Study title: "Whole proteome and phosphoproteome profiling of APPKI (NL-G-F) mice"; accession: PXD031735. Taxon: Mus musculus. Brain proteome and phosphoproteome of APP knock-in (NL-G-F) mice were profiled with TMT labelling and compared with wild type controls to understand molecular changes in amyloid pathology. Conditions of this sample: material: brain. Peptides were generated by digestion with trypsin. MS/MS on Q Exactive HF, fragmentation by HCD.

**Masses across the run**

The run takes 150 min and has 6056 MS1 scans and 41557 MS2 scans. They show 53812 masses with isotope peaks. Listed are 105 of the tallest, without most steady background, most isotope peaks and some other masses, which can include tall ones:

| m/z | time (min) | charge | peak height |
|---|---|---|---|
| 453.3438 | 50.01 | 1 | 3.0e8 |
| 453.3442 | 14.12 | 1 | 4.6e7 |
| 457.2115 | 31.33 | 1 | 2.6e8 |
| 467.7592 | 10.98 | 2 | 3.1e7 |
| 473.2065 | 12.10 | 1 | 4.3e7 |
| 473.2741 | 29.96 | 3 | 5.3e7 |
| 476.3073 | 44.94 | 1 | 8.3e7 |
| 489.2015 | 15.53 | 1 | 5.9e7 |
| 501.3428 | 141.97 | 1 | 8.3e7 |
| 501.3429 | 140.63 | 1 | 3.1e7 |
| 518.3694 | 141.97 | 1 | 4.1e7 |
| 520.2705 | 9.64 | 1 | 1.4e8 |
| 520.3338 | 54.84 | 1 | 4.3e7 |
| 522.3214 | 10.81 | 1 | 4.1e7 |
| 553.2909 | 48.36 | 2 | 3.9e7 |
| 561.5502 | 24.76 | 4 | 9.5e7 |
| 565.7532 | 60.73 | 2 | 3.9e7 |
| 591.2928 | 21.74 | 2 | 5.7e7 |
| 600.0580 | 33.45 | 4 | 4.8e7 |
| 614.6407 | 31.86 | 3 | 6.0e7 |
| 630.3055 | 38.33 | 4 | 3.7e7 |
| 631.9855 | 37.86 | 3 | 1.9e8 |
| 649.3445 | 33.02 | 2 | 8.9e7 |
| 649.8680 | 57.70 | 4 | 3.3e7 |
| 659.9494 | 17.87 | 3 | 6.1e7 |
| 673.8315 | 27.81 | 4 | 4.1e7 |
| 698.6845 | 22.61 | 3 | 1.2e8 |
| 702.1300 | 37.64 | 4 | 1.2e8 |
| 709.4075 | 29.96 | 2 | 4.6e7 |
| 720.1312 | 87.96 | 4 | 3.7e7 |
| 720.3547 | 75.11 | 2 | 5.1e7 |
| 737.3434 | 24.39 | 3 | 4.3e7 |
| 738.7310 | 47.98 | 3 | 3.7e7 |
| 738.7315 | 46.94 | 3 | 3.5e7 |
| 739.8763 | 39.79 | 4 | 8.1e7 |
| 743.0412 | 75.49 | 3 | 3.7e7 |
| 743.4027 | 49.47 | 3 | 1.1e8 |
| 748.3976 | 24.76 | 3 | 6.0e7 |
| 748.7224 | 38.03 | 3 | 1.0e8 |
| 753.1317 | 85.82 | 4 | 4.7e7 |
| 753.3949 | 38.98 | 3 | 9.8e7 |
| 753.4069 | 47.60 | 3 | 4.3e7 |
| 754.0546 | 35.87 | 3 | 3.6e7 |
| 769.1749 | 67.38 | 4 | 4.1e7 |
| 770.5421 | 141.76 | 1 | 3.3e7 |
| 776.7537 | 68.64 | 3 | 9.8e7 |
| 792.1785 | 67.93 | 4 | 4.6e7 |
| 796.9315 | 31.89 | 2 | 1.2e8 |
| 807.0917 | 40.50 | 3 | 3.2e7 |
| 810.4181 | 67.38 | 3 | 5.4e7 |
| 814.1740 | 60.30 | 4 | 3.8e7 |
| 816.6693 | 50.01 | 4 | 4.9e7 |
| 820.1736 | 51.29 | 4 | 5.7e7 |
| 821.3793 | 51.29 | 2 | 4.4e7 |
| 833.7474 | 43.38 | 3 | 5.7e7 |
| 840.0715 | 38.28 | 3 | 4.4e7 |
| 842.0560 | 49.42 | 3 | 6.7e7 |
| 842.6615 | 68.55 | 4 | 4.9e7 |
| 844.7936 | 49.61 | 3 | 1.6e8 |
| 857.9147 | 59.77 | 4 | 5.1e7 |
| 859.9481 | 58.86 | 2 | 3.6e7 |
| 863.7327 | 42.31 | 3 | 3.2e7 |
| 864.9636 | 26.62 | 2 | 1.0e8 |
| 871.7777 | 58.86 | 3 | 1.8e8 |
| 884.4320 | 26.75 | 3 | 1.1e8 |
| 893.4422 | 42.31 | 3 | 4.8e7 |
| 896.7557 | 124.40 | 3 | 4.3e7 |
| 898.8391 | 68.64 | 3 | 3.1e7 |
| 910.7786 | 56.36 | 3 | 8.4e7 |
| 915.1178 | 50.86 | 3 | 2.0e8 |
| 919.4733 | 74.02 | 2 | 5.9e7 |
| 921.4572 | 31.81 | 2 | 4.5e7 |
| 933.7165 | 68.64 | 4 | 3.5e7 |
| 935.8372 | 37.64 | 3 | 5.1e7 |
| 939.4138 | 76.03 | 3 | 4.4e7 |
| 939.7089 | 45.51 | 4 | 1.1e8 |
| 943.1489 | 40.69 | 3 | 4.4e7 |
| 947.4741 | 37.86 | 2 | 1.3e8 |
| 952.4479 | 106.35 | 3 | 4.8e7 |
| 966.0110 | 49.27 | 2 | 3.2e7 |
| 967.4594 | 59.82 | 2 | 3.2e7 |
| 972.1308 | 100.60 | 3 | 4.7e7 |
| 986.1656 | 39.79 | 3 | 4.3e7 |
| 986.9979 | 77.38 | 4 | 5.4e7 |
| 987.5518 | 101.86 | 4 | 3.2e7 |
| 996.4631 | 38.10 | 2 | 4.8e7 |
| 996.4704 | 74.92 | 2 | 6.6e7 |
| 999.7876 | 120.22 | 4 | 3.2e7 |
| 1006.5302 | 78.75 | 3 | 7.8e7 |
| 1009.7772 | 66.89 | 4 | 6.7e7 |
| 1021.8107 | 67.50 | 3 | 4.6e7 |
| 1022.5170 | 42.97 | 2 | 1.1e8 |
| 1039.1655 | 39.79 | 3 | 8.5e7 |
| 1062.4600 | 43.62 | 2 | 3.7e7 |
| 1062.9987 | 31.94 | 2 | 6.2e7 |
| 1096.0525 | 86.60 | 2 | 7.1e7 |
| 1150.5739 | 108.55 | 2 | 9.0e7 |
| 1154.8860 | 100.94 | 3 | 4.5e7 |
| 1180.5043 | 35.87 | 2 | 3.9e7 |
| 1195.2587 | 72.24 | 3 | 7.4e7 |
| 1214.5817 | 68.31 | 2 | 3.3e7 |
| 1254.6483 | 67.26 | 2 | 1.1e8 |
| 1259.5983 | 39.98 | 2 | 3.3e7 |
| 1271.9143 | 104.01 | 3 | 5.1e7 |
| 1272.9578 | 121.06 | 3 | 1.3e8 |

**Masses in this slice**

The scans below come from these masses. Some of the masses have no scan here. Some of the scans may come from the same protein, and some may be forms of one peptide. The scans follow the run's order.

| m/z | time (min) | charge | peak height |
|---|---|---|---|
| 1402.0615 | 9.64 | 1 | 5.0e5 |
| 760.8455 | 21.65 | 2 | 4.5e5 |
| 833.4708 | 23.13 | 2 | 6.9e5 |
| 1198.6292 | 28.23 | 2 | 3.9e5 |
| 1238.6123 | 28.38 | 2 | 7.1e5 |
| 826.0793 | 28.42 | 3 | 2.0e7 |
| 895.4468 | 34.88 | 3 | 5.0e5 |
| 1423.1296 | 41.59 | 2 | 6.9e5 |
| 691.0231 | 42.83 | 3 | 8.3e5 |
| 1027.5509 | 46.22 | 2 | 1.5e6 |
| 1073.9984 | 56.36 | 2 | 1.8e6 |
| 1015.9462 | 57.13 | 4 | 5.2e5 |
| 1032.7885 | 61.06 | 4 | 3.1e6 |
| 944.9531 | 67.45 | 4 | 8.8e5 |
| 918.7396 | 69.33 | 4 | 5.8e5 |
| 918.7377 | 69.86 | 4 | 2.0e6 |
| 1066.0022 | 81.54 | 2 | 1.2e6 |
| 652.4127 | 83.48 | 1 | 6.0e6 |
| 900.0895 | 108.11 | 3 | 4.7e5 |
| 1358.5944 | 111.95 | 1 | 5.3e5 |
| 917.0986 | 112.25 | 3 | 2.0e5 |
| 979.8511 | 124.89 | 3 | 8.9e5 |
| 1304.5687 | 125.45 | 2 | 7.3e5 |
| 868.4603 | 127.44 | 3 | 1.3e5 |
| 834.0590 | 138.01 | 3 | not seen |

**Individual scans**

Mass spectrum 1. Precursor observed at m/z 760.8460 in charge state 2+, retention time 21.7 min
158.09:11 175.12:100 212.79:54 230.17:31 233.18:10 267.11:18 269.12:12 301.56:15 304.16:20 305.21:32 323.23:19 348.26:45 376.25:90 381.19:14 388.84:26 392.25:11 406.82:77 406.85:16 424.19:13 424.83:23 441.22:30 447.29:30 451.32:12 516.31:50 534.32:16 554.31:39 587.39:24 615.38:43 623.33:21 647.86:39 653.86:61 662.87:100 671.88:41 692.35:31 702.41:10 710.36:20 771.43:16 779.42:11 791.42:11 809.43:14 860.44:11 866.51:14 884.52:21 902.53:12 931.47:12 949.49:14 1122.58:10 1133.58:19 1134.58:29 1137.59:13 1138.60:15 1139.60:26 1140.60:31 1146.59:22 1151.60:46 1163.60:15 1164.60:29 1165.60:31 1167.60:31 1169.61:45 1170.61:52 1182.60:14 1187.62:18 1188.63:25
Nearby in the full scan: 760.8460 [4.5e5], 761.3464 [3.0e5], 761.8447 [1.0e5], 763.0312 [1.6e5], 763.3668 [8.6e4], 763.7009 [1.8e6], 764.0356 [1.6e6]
Top candidate: [+304.2071]-AAS[+79.9663]VSS[+79.9663]LHER
Match confidence: very high, 98%
Close rivals: n/a
Source protein: Kinesin-like protein KIF1A (Kif1a, P33173)
Annotation:
- 158.09: y1-17
- 175.12: y1
- 304.16: y2
- 305.21: intact tag
- 348.26: a1
- 376.25: b1
- 424.19: y3-17
- 441.22: y3
- 447.29: b2
- 516.31: b3-98
- 554.31: y4
- 615.38: b4-98
- 623.33: y5-98
- 702.41: b5-98
- 710.36: y6-98
- 809.43: y7-98

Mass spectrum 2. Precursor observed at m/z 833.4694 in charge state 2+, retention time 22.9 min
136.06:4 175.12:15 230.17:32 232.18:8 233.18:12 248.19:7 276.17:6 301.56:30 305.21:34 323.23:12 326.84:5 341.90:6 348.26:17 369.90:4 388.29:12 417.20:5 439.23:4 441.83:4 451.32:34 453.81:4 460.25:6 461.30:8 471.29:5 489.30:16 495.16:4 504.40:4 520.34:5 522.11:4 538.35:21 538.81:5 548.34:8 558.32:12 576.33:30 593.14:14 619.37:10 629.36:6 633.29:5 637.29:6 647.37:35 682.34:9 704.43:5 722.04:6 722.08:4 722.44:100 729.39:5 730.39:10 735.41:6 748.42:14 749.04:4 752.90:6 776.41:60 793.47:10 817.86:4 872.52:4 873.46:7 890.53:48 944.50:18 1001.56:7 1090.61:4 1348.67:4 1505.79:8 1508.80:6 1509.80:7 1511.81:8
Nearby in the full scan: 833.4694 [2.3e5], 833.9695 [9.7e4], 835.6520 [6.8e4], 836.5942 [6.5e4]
Top candidate: [+304.2071]-PSSAEPAPSSK[+304.2071]
Match confidence: very high, 99%
Close rivals: n/a
Source protein: Brain acid soluble protein 1 (Basp1, Q91XV3)
Annotation:
- 305.21: intact tag
- 451.32: y1
- 461.30: a2
- 471.29: b2-18
- 489.30: b2
- 520.34: y2-18
- 538.35: y2
- 548.34: a3
- 558.32: b3-18
- 576.33: b3
- 619.37: a4
- 629.36: b4-18
- 647.37: b4
- 704.43: y4-18
- 722.44: y4
- 748.42: a5
- 776.41: b5
- 793.47: y5
- 872.52: y6-18
- 873.46: b6
- 890.53: y6
- 944.50: b7
- 1001.56: y7-18
- 1090.61: y8

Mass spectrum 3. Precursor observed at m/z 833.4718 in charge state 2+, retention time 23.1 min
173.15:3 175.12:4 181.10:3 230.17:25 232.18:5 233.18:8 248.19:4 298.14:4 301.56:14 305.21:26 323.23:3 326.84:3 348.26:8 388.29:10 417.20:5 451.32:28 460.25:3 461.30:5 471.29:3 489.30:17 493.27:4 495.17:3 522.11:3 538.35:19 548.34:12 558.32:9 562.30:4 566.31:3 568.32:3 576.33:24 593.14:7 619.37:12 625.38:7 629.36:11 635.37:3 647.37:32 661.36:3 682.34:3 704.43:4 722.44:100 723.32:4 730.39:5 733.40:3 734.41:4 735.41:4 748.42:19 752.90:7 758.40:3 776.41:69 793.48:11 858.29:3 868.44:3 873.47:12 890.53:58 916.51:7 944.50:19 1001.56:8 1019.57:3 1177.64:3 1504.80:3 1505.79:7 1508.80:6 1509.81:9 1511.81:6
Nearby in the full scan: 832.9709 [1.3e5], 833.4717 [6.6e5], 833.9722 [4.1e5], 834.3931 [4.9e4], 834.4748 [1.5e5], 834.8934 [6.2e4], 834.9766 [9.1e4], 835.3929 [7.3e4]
Same precursor as scan 2 and at about the same time. Recurring here: scan 2's b5, b6, b7, y1, y2, y4, y5 and y6.
Top candidate: [+304.2071]-PSSAEPAPSSK[+304.2071]
Match confidence: very high, 99%
Close rivals: n/a
Source protein: Brain acid soluble protein 1 (Basp1, Q91XV3)
Annotation:
- 298.14: int. AEP
- 305.21: intact tag
- 451.32: y1
- 461.30: a2
- 471.29: b2-18
- 489.30: b2
- 538.35: y2
- 548.34: a3
- 558.32: b3-18
- 576.33: b3
- 619.37: a4
- 625.38: y3
- 629.36: b4-18
- 647.37: b4
- 704.43: y4-18
- 722.44: y4
- 748.42: a5
- 758.40: b5-18
- 776.41: b5
- 793.48: y5
- 873.47: b6
- 890.53: y6
- 916.51: a7
- 944.50: b7
- 1001.56: y7-18
- 1019.57: y7
- 1177.64: y9

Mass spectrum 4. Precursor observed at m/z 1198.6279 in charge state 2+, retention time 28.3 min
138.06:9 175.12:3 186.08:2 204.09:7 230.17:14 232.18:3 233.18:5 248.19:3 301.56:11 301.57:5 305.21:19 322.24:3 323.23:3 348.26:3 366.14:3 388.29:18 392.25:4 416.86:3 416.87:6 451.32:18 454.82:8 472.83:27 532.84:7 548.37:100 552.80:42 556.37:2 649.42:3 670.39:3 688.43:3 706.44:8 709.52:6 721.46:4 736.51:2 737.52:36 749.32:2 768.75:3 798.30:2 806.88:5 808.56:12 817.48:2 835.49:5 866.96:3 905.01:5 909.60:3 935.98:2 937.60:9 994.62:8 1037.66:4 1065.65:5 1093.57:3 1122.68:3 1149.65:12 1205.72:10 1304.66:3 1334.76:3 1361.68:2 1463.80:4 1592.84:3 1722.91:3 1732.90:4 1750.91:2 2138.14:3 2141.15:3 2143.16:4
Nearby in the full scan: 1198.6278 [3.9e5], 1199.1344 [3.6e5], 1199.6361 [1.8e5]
Top candidate: [+304.2071]-K[+304.2071]AEGAGT[+79.9663]EEEGTPK[+304.2071]
Match confidence: very high, 99%
Close rivals: n/a
Source protein: Brain acid soluble protein 1 (Basp1, Q91XV3)
Annotation:
- 305.21: intact tag
- 451.32: y1
- 548.37: y2
- 649.42: y3
- 688.43: y4-18
- 706.44: y4
- 709.52: a1
- 737.52: b1
- 808.56: b2
- 817.48: y5-18
- 835.49: y5
- 909.60: a3
- 937.60: b3
- 994.62: b4
- 1037.66: a5
- 1065.65: b5
- 1093.57: y7
- 1122.68: b6
- 1149.65: precursor-98^2
- 1205.72: b7-98
- 1304.66: y10-98
- 1334.76: b8-98
- 1361.68: y11-98
- 1463.80: b9-98
- 1592.84: b10-98
- 1750.91: b12-98

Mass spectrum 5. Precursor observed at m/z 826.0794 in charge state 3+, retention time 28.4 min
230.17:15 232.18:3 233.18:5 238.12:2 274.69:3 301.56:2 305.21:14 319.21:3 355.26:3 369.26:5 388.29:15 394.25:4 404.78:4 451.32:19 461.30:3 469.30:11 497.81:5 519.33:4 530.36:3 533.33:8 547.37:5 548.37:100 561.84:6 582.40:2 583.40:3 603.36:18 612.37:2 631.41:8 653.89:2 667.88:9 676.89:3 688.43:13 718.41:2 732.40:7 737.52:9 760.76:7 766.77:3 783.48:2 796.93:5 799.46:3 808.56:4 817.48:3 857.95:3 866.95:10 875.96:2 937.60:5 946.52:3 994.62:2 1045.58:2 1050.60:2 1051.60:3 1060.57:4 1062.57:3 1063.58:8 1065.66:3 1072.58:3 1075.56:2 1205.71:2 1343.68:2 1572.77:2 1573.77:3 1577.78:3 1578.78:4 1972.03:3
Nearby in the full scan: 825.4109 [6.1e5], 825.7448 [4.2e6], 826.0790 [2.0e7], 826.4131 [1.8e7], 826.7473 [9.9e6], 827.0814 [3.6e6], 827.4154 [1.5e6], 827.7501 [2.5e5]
Relative to scan 4, this peptide measures about 79.98 Da heavier. The peaks in common include that scan's b1, b2, b3, b4, b5, y1 and y2.
Top candidate: [+304.2071]-K[+304.2071]AEGAGT[+79.9663]EEEGT[+79.9663]PK[+304.2071]
Match confidence: very high, 99%
Close rivals: n/a
Source protein: Brain acid soluble protein 1 (Basp1, Q91XV3)
Annotation:
- 274.69: y2^2
- 305.21: intact tag
- 369.26: b1^2
- 404.78: b2^2
- 451.32: y1
- 469.30: b3^2
- 497.81: b4^2
- 530.36: y2-18
- 533.33: b5^2
- 548.37: y2
- 561.84: b6^2
- 603.36: b7-98^2
- 631.41: y3-98
- 667.88: b8-98^2
- 688.43: y4-98
- 732.40: b9-98^2
- 737.52: b1
- 796.93: b10-98^2
- 808.56: b2
- 817.48: y5-98
- 937.60: b3
- 946.52: y6-98
- 994.62: b4
- 1065.66: b5
- 1075.56: y7-98
- 1205.71: b7-98

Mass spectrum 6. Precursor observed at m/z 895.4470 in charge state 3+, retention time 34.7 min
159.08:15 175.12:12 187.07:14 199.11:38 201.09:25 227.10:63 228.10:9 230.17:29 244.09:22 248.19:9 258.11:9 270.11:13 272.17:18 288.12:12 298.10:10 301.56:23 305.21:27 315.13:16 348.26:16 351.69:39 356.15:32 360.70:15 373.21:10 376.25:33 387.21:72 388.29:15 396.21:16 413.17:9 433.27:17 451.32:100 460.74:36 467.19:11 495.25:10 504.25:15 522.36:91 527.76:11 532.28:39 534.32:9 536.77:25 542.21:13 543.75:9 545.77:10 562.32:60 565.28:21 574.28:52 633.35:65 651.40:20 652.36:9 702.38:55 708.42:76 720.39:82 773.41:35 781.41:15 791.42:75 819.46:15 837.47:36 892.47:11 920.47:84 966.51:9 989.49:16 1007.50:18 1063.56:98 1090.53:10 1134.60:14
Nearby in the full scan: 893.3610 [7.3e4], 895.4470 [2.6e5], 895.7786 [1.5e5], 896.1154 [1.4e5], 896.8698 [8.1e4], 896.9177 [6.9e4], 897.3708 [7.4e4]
Top candidate: [+304.2071]-AGEASAESTGAADGAAPEEGEAK[+304.2071]
Match confidence: very high, 99%
Close rivals: n/a
Source protein: Brain acid soluble protein 1 (Basp1, Q91XV3)
Annotation:
- 159.08: int. AS
- 187.07: int. GE
- 199.11: int. PE-28
- 201.09: int. EA
- 227.10: int. PE
- 244.09: int. ADG
- 258.11: int. GEA
- 270.11: int. EAS-18
- 288.12: int. EAS
- 305.21: intact tag
- 315.13: int. GAAD
- 348.26: a1
- 356.15: int. PEE
- 376.25: b1
- 413.17: int. PEEG
- 433.27: b2
- 451.32: y1
- 522.36: y2
- 532.28: y7^2
- 534.32: a3
- 542.21: int. PEEGE
- 562.32: b3
- 633.35: b4
- 651.40: y3
- 702.38: b5-18
- 708.42: y4
- 720.39: b5
- 773.41: b6-18
- 791.42: b6
- 819.46: y5-18
- 837.47: y5
- 892.47: a7
- 920.47: b7
- 966.51: y6
- 989.49: b8-18
- 1007.50: b8
- 1063.56: y7
- 1090.53: b9-18
- 1134.60: y8

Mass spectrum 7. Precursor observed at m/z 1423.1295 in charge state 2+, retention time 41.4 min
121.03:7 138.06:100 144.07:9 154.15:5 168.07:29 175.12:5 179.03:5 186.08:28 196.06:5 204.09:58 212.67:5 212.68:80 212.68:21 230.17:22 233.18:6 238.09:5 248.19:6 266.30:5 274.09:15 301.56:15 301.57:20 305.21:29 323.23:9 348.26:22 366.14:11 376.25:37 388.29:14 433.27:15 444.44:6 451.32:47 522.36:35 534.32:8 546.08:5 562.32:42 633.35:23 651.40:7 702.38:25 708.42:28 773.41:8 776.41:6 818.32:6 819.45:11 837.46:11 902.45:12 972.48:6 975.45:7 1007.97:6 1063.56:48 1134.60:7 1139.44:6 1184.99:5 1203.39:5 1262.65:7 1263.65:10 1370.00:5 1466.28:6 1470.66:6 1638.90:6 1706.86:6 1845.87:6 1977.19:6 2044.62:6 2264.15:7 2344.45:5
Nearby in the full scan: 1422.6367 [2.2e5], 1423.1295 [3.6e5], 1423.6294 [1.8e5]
Top candidate: [+304.2071]-AGEAS[+79.9663]AES[+79.9663]TGAADGAAPEEGEAK[+304.2071] picked at isotope +1
Match confidence: low, 60%
Close rivals: [+304.2071]-AGEAS[+79.9663]AEST[+79.9663]GAADGAAPEEGEAK[+304.2071] picked at isotope +1 (very low, 35%)
Source protein: Brain acid soluble protein 1 (Basp1, Q91XV3)
Annotation (best match):
- 305.21: intact tag
- 348.26: a1
- 376.25: b1
- 433.27: b2
- 451.32: y1
- 522.36: y2
- 534.32: a3
- 562.32: b3
- 633.35: b4
- 651.40: y3
- 702.38: b5-98
- 708.42: y4
- 773.41: b6-98
- 819.45: y5-18
- 837.46: y5
- 902.45: b7-98
- 1063.56: y7
- 1134.60: y8
- 1262.65: y10
- 1263.65: y10 isotope

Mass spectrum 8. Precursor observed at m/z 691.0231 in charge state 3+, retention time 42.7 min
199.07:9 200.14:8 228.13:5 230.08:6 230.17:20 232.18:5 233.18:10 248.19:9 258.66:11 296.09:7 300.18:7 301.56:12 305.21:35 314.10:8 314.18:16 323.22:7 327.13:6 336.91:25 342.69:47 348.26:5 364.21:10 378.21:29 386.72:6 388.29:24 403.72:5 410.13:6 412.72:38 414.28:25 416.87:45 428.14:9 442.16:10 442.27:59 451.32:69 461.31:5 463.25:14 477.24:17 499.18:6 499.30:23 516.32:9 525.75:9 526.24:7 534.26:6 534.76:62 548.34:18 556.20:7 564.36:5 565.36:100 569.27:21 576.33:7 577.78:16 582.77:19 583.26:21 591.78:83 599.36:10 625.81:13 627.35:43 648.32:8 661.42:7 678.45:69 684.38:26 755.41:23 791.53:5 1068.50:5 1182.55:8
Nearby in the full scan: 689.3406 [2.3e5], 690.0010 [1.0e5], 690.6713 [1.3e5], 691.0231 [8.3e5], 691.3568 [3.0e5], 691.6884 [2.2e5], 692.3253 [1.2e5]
Top candidate: [+304.2071]-HGQGAS[+79.9663]EDNIINK[+304.2071]
Match confidence: very high, 99%
Close rivals: n/a
Source protein: Potassium channel subfamily K member 10 (Kcnk10, Q8BUW1)
Annotation:
- 200.14: int. NI-28
- 228.13: int. NI
- 230.08: int. DN
- 305.21: intact tag
- 314.18: b3^2
- 342.69: b4^2
- 378.21: b5^2
- 412.72: b6-98^2
- 414.28: a1
- 442.27: b1
- 451.32: y1
- 477.24: b7-98^2
- 499.30: b2
- 534.76: b8-98^2
- 548.34: y2-17
- 565.36: y2
- 591.78: b9-98^2
- 599.36: a3
- 627.35: b3
- 648.32: b10-98^2
- 661.42: y3-17
- 678.45: y3
- 684.38: b4
- 755.41: b5
- 791.53: y4
- 1068.50: b8-98
- 1182.55: b9-98

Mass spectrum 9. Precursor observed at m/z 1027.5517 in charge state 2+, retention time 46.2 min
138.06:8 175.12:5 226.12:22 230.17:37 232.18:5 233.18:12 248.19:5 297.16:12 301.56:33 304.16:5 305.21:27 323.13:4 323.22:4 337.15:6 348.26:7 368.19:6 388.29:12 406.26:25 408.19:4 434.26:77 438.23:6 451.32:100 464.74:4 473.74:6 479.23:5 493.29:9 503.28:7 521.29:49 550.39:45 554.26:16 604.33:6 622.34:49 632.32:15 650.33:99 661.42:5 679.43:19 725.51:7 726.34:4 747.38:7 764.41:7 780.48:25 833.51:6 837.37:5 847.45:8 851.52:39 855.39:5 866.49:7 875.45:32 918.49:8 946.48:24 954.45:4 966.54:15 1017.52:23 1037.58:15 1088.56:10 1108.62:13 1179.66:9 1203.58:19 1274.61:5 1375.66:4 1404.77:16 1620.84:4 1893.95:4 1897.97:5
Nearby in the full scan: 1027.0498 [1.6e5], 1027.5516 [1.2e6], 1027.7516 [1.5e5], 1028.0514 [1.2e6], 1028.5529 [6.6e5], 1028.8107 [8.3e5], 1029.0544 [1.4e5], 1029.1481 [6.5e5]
Top candidate: [+304.2071]-ESEPQAAADATEVK[+304.2071]
Match confidence: very high, 99%
Close rivals: n/a
Source protein: Brain acid soluble protein 1 (Basp1, Q91XV3)
Annotation:
- 226.12: int. PQ
- 297.16: int. PQA
- 305.21: intact tag
- 368.19: int. PQAA
- 406.26: a1
- 434.26: b1
- 451.32: y1
- 493.29: a2
- 503.28: b2-18
- 521.29: b2
- 550.39: y2
- 554.26: int. PQAAAD
- 622.34: a3
- 632.32: b3-18
- 650.33: b3
- 661.42: y3-18
- 679.43: y3
- 747.38: b4
- 780.48: y4
- 833.51: y5-18
- 847.45: a5
- 851.52: y5
- 875.45: b5
- 918.49: a6
- 946.48: b6
- 966.54: y6
- 1017.52: b7
- 1037.58: y7
- 1088.56: b8
- 1108.62: y8
- 1179.66: y9
- 1203.58: b9
- 1274.61: b10
- 1375.66: b11
- 1404.77: y11
- 1620.84: y13

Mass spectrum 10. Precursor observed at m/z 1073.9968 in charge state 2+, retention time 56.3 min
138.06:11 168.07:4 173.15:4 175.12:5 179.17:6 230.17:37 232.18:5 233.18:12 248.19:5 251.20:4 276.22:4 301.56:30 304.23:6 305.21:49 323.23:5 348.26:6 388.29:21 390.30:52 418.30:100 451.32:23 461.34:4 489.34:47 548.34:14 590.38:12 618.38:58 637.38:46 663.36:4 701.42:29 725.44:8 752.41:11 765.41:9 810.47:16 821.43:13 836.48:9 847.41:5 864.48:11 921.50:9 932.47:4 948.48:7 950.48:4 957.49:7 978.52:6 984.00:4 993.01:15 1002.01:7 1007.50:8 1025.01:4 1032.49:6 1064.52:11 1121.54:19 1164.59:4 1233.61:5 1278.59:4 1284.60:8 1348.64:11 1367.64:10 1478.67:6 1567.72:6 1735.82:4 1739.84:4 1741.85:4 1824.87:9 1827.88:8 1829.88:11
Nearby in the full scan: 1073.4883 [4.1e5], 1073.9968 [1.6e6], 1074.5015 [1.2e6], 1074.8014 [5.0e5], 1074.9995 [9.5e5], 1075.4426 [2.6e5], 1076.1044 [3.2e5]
Top candidate: [+304.2071]-LAEM[+15.9949]YGGGES[+79.9663]DK[+304.2071]DA
Match confidence: very high, 99%
Close rivals: n/a
Source protein: Cadherin-10 (Cdh10, P70408)
Annotation:
- 305.21: intact tag
- 390.30: a1
- 418.30: b1
- 461.34: a2
- 489.34: b2
- 548.34: int. DK[+304.2071]
- 590.38: a3
- 618.38: b3
- 637.38: y3
- 663.36: int. DK[+304.2071]D
- 701.42: b4-64
- 752.41: y4
- 765.41: b4
- 821.43: y5-98
- 864.48: b5-64
- 921.50: b6-64
- 950.48: y6-98
- 978.52: b7-64
- 1007.50: y7-98
- 1025.01: precursor-98^2
- 1064.52: y8-98
- 1121.54: y9-98
- 1164.59: b9-64
- 1284.60: y10-98

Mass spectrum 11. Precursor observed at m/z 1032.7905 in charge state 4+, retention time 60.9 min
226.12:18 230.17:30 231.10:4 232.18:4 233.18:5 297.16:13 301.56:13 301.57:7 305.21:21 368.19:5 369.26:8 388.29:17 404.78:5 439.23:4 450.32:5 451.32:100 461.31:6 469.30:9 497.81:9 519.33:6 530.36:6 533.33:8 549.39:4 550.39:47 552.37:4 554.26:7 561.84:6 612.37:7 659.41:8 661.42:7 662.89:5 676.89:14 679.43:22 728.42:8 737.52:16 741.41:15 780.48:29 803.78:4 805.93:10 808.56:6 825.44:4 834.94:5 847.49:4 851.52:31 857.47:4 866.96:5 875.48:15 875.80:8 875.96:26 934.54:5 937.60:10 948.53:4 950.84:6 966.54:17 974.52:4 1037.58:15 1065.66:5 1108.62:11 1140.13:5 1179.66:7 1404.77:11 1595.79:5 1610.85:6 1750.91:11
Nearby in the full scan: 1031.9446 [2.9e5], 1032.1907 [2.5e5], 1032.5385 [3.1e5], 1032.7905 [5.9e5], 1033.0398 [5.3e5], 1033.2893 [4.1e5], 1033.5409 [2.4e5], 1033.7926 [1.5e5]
Top candidate: [+304.2071]-K[+304.2071]AEGAGTEEEGT[+79.9663]PK[+304.2071]ESEPQAAADATEVK[+304.2071] picked at isotope +1
Match confidence: very high, 99%
Close rivals: n/a
Source protein: Brain acid soluble protein 1 (Basp1, Q91XV3)
Annotation:
- 226.12: int. PQ
- 231.10: int. TE
- 297.16: int. PQA
- 305.21: intact tag
- 368.19: int. PQAA
- 369.26: b1^2
- 404.78: b2^2
- 439.23: int. PQAAA
- 451.32: y1
- 469.30: b3^2
- 497.81: b4^2
- 530.36: int. PK[+304.2071]
- 533.33: b5^2
- 550.39: y2
- 554.26: int. PQAAAD
- 561.84: b6^2
- 612.37: b7^2
- 659.41: int. PK[+304.2071]E
- 661.42: y3-18
- 676.89: b8^2
- 679.43: y3
- 737.52: b1
- 741.41: b9^2
- 780.48: y4
- 805.93: b10^2
- 808.56: b2
- 825.44: b11-18^2
- 851.52: y5
- 875.48: int. PK[+304.2071]ESE
- 875.96: b12-98^2
- 937.60: b3
- 948.53: y6-18
- 966.54: y6
- 1037.58: y7
- 1065.66: b5
- 1108.62: y8
- 1140.13: y16^2
- 1179.66: y9
- 1404.77: y11
- 1610.85: b10
- 1750.91: b12-98

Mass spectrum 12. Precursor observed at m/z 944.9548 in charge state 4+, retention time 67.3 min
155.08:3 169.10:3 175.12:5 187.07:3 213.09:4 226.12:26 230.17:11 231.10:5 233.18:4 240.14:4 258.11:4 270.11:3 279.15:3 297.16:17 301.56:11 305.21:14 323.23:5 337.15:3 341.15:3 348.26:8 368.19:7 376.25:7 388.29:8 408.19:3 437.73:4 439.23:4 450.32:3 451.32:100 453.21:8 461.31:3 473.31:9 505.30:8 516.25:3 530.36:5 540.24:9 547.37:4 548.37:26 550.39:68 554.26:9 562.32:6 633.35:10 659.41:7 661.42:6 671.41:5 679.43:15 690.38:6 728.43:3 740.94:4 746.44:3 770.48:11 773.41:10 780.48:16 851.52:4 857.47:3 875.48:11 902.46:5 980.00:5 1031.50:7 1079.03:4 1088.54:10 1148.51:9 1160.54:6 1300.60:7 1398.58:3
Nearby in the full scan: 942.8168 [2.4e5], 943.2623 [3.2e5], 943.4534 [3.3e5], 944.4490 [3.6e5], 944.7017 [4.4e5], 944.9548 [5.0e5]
Top candidate: [+304.2071]-AEGAGT[+79.9663]EEEGT[+79.9663]PK[+304.2071]ESEPQAAADATEVK[+304.2071] picked at isotope +2
Match confidence: high, 85%
Close rivals: [+304.2071]-AEGAGT[+79.9663]EEEGTPK[+304.2071]ES[+79.9663]EPQAAADATEVK[+304.2071] picked at isotope +2 (very low, 15%)
Source protein: Brain acid soluble protein 1 (Basp1, Q91XV3)
Annotation (best match):
- 187.07: int. EG
- 213.09: int. TE-18
- 226.12: int. PQ
- 231.10: int. TE
- 258.11: int. EGA
- 297.16: int. PQA
- 305.21: intact tag
- 348.26: a1
- 368.19: int. PQAA
- 376.25: b1
- 439.23: int. PQAAA
- 451.32: y1
- 505.30: b2
- 530.36: int. PK[+304.2071]
- 550.39: y2
- 554.26: int. PQAAAD
- 562.32: b3
- 633.35: b4
- 659.41: int. PK[+304.2071]E
- 661.42: y3-18
- 679.43: y3
- 690.38: b5
- 746.44: int. PK[+304.2071]ES
- 773.41: b6-98
- 780.48: y4
- 851.52: y5
- 875.48: int. PK[+304.2071]ESE
- 902.46: b7-98
- 1031.50: b8-98
- 1160.54: b9-98
- 1398.58: b11-98

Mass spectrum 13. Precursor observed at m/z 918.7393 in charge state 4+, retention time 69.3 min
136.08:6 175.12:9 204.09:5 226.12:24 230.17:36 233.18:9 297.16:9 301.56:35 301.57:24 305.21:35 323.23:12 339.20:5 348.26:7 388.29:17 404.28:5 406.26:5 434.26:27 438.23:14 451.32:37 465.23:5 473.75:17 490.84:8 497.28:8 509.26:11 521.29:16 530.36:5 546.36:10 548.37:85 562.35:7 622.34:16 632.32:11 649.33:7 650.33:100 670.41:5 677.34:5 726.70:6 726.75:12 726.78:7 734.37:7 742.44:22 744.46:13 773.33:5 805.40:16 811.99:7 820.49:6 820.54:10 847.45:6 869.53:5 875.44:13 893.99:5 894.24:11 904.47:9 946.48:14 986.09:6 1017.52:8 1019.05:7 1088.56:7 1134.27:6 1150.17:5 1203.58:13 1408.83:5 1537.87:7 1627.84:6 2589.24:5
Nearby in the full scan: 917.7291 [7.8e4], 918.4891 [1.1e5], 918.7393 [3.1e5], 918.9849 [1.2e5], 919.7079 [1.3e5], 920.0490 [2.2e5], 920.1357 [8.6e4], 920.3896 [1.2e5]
Top candidate: [+304.2071]-ESEPQAAADATEVK[+304.2071]ES[+79.9663]TEEK[+304.2071]PK[+304.2071] picked at isotope +1
Match confidence: moderate, 80%
Close rivals: [+304.2071]-ESEPQAAADAT[+79.9663]EVK[+304.2071]ESTEEK[+304.2071]PK[+304.2071] picked at isotope +1 (very low, 10%); [+304.2071]-ESEPQAAADATEVK[+304.2071]EST[+79.9663]EEK[+304.2071]PK[+304.2071] picked at isotope +1 (very low, 5%)
Source protein: Brain acid soluble protein 1 (Basp1, Q91XV3)
Annotation (best match):
- 226.12: int. PQ
- 297.16: int. PQA
- 305.21: intact tag
- 406.26: a1
- 434.26: b1
- 451.32: y1
- 490.84: y3^2
- 521.29: b2
- 530.36: y2-18
- 546.36: y4-18^2
- 548.37: y2
- 562.35: int. K[+304.2071]E
- 622.34: a3
- 632.32: b3-18
- 650.33: b3
- 670.41: y6^2
- 847.45: a5
- 875.44: b5
- 893.99: precursor-98^4
- 894.24: precursor-98^4 isotope
- 946.48: b6
- 1017.52: b7
- 1088.56: b8
- 1150.17: y12-98^2
- 1203.58: b9
- 1408.83: y7-98
- 1537.87: y8-98

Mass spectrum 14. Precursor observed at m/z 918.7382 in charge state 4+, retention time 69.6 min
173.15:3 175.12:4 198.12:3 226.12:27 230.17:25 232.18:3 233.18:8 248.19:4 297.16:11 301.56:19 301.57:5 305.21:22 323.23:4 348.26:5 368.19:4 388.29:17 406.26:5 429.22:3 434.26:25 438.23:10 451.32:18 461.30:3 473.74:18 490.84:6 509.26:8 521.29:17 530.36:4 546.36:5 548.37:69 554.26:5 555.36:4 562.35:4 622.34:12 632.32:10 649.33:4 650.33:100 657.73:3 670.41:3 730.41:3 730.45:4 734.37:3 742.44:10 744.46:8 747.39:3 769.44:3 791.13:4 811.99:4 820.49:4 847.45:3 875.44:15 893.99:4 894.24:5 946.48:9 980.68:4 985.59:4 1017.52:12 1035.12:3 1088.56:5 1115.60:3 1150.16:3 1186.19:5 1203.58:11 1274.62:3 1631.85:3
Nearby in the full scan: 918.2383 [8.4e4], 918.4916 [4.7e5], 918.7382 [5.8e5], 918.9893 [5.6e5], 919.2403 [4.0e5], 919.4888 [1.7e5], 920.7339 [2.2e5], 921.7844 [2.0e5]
Top candidate: [+304.2071]-ESEPQAAADATEVK[+304.2071]ES[+79.9663]TEEK[+304.2071]PK[+304.2071] picked at isotope +1
Match confidence: high, 95%
Close rivals: n/a
Source protein: Brain acid soluble protein 1 (Basp1, Q91XV3)
Annotation:
- 198.12: int. PQ-28
- 226.12: int. PQ
- 297.16: int. PQA
- 305.21: intact tag
- 368.19: int. PQAA
- 406.26: a1
- 434.26: b1
- 451.32: y1
- 490.84: y3^2
- 521.29: b2
- 530.36: y2-18
- 546.36: y4-18^2
- 548.37: y2
- 554.26: int. PQAAAD
- 555.36: y4^2
- 562.35: int. K[+304.2071]E
- 622.34: a3
- 632.32: b3-18
- 650.33: b3
- 670.41: y6^2
- 747.39: b4
- 769.44: y8-98^2
- 847.45: a5
- 875.44: b5
- 893.99: precursor-98^4
- 894.24: precursor-98^4 isotope
- 946.48: b6
- 980.68: y3
- 985.59: y9-98^2
- 1017.52: b7
- 1035.12: y10-98^2
- 1088.56: b8
- 1150.16: y12-98^2
- 1203.58: b9
- 1274.62: b10

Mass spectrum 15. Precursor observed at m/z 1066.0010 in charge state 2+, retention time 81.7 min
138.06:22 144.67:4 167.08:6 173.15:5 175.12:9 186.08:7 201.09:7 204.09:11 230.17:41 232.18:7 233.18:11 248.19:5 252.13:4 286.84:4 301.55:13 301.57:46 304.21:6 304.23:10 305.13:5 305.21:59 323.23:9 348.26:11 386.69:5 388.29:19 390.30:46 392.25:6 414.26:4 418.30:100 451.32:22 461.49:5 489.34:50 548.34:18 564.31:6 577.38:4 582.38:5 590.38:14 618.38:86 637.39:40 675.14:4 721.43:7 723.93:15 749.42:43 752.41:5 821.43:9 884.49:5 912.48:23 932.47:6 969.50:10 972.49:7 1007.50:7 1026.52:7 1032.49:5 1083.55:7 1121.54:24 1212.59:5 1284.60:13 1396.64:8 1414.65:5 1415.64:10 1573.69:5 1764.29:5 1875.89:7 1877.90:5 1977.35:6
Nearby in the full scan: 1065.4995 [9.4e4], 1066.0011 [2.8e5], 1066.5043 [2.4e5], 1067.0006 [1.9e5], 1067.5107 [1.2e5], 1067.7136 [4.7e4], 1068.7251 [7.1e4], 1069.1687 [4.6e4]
Against scan 10, the neutral mass is about 15.99 Da lighter. Recurring here: scan 10's b1, b2, b3, y3 and y4. Shifted by that mass: scan 10's b4 to 749.42.
Top candidate: [+304.2071]-LAEMYGGGES[+79.9663]DK[+304.2071]DA
Match confidence: very high, 99%
Close rivals: n/a
Source protein: Cadherin-10 (Cdh10, P70408)
Annotation:
- 201.09: int. AE
- 305.21: intact tag
- 390.30: a1
- 418.30: b1
- 489.34: b2
- 548.34: int. DK[+304.2071]
- 590.38: a3
- 618.38: b3
- 637.39: y3
- 721.43: a4
- 749.42: b4
- 752.41: y4
- 821.43: y5-98
- 884.49: a5
- 912.48: b5
- 969.50: b6
- 972.49: b13-98^2
- 1007.50: y7-98
- 1026.52: b7
- 1083.55: b8
- 1121.54: y9-98
- 1212.59: b9
- 1284.60: y10-98
- 1396.64: b11-98
- 1415.64: y11-98

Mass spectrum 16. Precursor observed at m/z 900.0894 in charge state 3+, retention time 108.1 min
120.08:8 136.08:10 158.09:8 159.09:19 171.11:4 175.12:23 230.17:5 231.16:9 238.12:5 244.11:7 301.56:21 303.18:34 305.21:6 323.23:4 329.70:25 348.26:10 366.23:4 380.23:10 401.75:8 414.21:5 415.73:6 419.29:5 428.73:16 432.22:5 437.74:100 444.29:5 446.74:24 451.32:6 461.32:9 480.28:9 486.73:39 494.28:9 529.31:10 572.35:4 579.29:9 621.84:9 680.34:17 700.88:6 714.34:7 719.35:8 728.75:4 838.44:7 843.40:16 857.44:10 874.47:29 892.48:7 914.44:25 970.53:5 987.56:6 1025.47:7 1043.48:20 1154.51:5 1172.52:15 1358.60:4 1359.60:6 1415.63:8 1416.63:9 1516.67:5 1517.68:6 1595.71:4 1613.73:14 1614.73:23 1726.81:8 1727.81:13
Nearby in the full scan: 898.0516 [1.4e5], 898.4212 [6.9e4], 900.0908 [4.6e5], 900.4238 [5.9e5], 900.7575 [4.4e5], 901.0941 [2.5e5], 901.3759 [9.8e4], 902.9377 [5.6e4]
Top candidate: [+304.2071]-RQS[+79.9663]TDLPTGWEEAYTFEGAR
Match confidence: high, 95%
Close rivals: n/a
Source protein: Pleckstrin homology domain containing, family A member 5 (Plekha5, E9Q6H8)
Annotation:
- 120.08: immonium F
- 136.08: immonium Y
- 158.09: y1-17
- 159.09: immonium W
- 175.12: y1
- 231.16: b1^2
- 244.11: int. GW
- 303.18: y3
- 305.21: intact tag
- 329.70: b3-98^2
- 380.23: b4-98^2
- 414.21: y4-18
- 432.22: y4
- 437.74: b5-98^2
- 461.32: b1
- 486.73: b5^2
- 494.28: b6-98^2
- 572.35: b2-17
- 579.29: y5
- 621.84: b9-98^2
- 680.34: y6
- 843.40: y7
- 874.47: b5-98
- 914.44: y8
- 987.56: b6-98
- 1025.47: y9-18
- 1043.48: y9
- 1154.51: y10-18
- 1172.52: y10
- 1358.60: y11
- 1359.60: y11 isotope
- 1415.63: y12
- 1416.63: y12 isotope
- 1516.67: y13
- 1517.68: y13 isotope
- 1595.71: y14-18
- 1613.73: y14
- 1614.73: y14 isotope
- 1726.81: y15
- 1727.81: y15 isotope

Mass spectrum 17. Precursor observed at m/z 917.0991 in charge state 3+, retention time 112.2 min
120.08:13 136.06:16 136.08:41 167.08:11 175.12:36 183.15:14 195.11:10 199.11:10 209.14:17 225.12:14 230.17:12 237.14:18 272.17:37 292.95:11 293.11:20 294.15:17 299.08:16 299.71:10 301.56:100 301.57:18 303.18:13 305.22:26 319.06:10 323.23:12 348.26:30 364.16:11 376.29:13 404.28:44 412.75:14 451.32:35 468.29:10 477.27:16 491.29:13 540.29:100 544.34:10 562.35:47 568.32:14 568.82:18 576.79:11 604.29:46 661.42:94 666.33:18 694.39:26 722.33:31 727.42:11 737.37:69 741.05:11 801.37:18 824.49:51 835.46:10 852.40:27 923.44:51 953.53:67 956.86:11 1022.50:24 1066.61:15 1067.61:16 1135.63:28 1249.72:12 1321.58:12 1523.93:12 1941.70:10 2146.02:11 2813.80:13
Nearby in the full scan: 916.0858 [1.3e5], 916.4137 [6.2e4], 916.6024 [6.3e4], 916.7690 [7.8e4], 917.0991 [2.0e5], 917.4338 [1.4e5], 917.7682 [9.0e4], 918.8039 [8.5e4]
Top candidate: [+304.2071]-VTGVYELSLC[+58.0055]HVADAGS[+79.9663]PGM[+15.9949]QR picked at isotope +1
Match confidence: high, 85%
Close rivals: n/a
Source protein: Kinesin-like protein KIF1A (Kif1a, P33173)
Annotation:
- 136.08: immonium Y
- 175.12: y1
- 303.18: y2
- 305.22: intact tag
- 376.29: a1
- 404.28: b1
- 540.29: y5-64
- 544.34: b3-18
- 562.35: b3
- 604.29: y5
- 661.42: b4
- 801.37: y8-98
- 824.49: b5
- 953.53: b6
- 1066.61: b7
- 1067.61: b7 isotope
- 1135.63: b8-18

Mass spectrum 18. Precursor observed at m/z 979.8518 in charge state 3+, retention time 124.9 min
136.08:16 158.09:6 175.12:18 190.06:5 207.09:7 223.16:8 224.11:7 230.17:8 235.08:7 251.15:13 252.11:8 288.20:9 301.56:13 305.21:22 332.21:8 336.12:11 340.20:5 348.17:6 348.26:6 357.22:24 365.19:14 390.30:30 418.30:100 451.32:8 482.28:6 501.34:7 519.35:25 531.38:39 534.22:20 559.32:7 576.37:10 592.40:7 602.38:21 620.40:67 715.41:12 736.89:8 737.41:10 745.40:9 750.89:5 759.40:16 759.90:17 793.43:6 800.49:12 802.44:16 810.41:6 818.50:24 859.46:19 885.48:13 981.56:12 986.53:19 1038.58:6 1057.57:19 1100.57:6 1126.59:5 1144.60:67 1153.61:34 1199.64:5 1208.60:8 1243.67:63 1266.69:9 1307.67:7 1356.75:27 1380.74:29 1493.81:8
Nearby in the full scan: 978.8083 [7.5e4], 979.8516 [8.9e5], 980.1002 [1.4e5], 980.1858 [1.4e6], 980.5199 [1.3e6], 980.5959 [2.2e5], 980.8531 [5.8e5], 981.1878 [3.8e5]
Top candidate: [+304.2071]-LTTPTYGDLNHLVSATM[+15.9949]SGVTTS[-18.0106]LR
Match confidence: high, 90%
Close rivals: n/a
Source protein: Tubulin beta-6 chain (Tubb6, Q922F4)
Annotation:
- 136.08: immonium Y
- 158.09: y1-17
- 175.12: y1
- 223.16: int. HL-28
- 224.11: int. NH-28
- 251.15: int. HL
- 252.11: int. NH
- 288.20: y2
- 305.21: intact tag
- 336.12: int. YGD
- 340.20: y3-17
- 357.22: y3
- 365.19: int. LNH
- 390.30: a1
- 418.30: b1
- 501.34: b2-18
- 519.35: b2
- 534.22: int. PTYGD
- 559.32: y5
- 592.40: a3
- 602.38: b3-18
- 620.40: b3
- 715.41: y7
- 750.89: b11-17^2
- 759.40: b11^2
- 759.90: b11^2 isotope
- 800.49: b5-18
- 802.44: y8
- 818.50: b5
- 885.48: y9-64
- 981.56: b6
- 986.53: b16-17^2
- 1038.58: b7
- 1057.57: y11-64
- 1144.60: y12-64
- 1153.61: b8
- 1208.60: y12
- 1243.67: y13-64
- 1266.69: b9
- 1307.67: y13
- 1356.75: y14-64
- 1380.74: b10
- 1493.81: y15-64

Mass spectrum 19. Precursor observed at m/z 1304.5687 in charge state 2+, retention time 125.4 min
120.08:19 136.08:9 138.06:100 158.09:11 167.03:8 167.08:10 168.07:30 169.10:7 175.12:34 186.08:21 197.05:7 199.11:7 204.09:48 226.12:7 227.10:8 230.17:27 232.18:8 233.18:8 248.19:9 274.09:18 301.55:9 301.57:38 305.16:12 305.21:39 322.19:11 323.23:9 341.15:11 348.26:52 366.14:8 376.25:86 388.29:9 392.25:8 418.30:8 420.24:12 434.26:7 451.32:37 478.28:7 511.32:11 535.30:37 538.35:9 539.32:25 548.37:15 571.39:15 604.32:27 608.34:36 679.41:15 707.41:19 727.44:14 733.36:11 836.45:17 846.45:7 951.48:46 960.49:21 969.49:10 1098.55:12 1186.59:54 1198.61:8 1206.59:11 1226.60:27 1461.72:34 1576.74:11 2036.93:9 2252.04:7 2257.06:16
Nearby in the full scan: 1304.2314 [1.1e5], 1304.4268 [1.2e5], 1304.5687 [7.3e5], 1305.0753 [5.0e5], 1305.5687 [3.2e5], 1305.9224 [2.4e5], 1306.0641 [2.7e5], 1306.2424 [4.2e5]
Top candidate: [+304.2071]-AYS[+79.9663]VEDFQPENLES[+79.9663]GGVFR
Match confidence: very high, 99%
Close rivals: n/a
Source protein: Somatostatin receptor type 1 (Sstr1, P30873)
Annotation:
- 120.08: immonium F
- 136.08: immonium Y
- 158.09: y1-17
- 175.12: y1
- 199.11: int. PE-28
- 226.12: int. QP
- 227.10: int. PE
- 305.16: y2-17
- 305.21: intact tag
- 322.19: y2
- 341.15: int. PEN
- 348.26: a1
- 376.25: b1
- 478.28: y4
- 511.32: a2
- 535.30: y5
- 539.32: b2
- 604.32: y6-98
- 608.34: b3-98
- 707.41: b4-98
- 733.36: y7-98
- 836.45: b5-98
- 846.45: y8-98
- 951.48: b6-98
- 960.49: y9-98
- 1098.55: b7-98
- 1186.59: y11-98
- 1226.60: b8-98
- 1461.72: y13-98
- 1576.74: y14-98

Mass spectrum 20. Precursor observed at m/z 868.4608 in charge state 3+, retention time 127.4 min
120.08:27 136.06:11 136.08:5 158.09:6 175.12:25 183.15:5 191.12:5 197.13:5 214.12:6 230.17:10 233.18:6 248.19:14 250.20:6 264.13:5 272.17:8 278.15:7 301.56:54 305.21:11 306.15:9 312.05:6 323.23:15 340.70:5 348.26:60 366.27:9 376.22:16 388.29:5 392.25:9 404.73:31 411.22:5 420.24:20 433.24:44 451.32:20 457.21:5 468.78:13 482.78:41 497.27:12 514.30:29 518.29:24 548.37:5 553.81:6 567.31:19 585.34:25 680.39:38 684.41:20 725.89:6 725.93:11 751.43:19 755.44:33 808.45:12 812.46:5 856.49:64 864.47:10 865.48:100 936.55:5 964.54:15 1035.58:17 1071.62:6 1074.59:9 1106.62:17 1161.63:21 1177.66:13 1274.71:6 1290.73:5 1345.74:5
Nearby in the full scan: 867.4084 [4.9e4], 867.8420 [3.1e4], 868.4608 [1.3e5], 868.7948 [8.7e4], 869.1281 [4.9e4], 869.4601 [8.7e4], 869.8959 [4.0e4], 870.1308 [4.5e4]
Top candidate: [+304.2071]-LADFGVAGQLT[+79.9663]DT[+79.9663]QIK[+304.2071]R picked at isotope +2
Match confidence: low, 40%
Close rivals: [+304.2071]-SGMANVNSASRPHYASSIPVPR picked at isotope +1 (very low, 5%)
Source protein: Serine/threonine-protein kinase 24 (Stk24, Q99KH8) (or a close relative), if the peptide is right
Annotation (best match):
- 120.08: immonium F
- 158.09: y1-17
- 175.12: y1
- 305.21: intact tag
- 751.43: b4
- 808.45: b5
- 1035.58: b8

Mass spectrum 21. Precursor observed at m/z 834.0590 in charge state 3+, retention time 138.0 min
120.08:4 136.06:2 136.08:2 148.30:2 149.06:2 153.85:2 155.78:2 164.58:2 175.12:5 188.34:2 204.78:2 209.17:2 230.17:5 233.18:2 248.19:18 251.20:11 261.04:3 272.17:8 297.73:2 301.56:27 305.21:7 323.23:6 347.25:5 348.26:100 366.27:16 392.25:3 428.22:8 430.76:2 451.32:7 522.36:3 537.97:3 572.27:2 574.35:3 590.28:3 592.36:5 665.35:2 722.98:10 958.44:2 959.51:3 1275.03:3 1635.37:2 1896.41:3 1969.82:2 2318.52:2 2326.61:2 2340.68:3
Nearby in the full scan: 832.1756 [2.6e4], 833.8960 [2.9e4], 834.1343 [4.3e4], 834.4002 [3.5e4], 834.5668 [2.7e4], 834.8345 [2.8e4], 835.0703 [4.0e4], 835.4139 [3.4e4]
Top candidate: unidentified

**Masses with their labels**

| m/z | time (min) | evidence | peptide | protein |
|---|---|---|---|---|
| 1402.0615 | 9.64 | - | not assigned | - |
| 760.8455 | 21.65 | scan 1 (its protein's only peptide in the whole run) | [+304.2071]-AAS[+79.9663]VSS[+79.9663]LHER | Kif1a (rests on one peptide) |
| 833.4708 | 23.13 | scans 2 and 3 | [+304.2071]-PSSAEPAPSSK[+304.2071] | Basp1 |
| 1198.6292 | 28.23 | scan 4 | [+304.2071]-K[+304.2071]AEGAGT[+79.9663]EEEGTPK[+304.2071] | Basp1 |
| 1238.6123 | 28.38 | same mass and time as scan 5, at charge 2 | [+304.2071]-K[+304.2071]AEGAGT[+79.9663]EEEGT[+79.9663]PK[+304.2071] | Basp1 |
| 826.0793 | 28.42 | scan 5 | [+304.2071]-K[+304.2071]AEGAGT[+79.9663]EEEGT[+79.9663]PK[+304.2071] | Basp1 |
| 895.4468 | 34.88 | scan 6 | [+304.2071]-AGEASAESTGAADGAAPEEGEAK[+304.2071] | Basp1 |
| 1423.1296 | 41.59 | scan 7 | [+304.2071]-AGEAS[+79.9663]AES[+79.9663]TGAADGAAPEEGEAK[+304.2071] picked at isotope +1 (site uncertain) | Basp1 |
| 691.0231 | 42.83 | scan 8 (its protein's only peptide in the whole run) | [+304.2071]-HGQGAS[+79.9663]EDNIINK[+304.2071] | Kcnk10 (rests on one peptide) |
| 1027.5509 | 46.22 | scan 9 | [+304.2071]-ESEPQAAADATEVK[+304.2071] | Basp1 |
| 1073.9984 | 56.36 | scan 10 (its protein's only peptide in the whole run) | [+304.2071]-LAEM[+15.9949]YGGGES[+79.9663]DK[+304.2071]DA | Cdh10 (rests on one peptide) |
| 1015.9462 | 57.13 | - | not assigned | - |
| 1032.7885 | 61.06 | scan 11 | [+304.2071]-K[+304.2071]AEGAGTEEEGT[+79.9663]PK[+304.2071]ESEPQAAADATEVK[+304.2071] picked at isotope +1 | Basp1 |
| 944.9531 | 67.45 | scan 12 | [+304.2071]-AEGAGT[+79.9663]EEEGT[+79.9663]PK[+304.2071]ESEPQAAADATEVK[+304.2071] picked at isotope +2 (site uncertain) | Basp1 |
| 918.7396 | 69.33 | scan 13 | [+304.2071]-ESEPQAAADATEVK[+304.2071]ES[+79.9663]TEEK[+304.2071]PK[+304.2071] picked at isotope +1 (site uncertain) | Basp1 |
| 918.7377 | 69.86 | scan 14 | [+304.2071]-ESEPQAAADATEVK[+304.2071]ES[+79.9663]TEEK[+304.2071]PK[+304.2071] picked at isotope +1 | Basp1 |
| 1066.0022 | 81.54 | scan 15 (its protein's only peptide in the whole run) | [+304.2071]-LAEMYGGGES[+79.9663]DK[+304.2071]DA | Cdh10 (rests on one peptide) |
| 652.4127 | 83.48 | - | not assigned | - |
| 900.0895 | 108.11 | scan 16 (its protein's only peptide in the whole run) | [+304.2071]-RQS[+79.9663]TDLPTGWEEAYTFEGAR | Plekha5 (rests on one peptide) |
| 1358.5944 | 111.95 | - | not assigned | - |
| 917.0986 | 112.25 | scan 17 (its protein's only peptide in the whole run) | [+304.2071]-VTGVYELSLC[+58.0055]HVADAGS[+79.9663]PGM[+15.9949]QR picked at isotope +1 | Kif1a (rests on one peptide) |
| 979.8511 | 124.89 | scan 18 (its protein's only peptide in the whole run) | [+304.2071]-LTTPTYGDLNHLVSATM[+15.9949]SGVTTS[-18.0106]LR | Tubb6 (rests on one peptide) |
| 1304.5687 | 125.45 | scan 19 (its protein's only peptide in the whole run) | [+304.2071]-AYS[+79.9663]VEDFQPENLES[+79.9663]GGVFR | Sstr1 (rests on one peptide) |
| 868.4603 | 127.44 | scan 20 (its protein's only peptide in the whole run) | [+304.2071]-LADFGVAGQLT[+79.9663]DT[+79.9663]QIK[+304.2071]R picked at isotope +2 (only a guess) | Stk24 (or a close relative), if the peptide is right (rests on one peptide) |
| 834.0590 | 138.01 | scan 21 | not assigned | - |

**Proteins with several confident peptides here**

- Scans 1 and 17: 2 peptides of Kinesin-like protein KIF1A (Kif1a, P33173). These scans cover residues 414-423 and 1326-1347 of its 1695 residues.
- Scans 2, 3, 4, 5, 6, 7, 9, 11, 12, 13 and 14: 7 peptides of Brain acid soluble protein 1 (Basp1, Q91XV3). These scans cover residues 25-60, 124-146 and 171-181 of its 226 residues.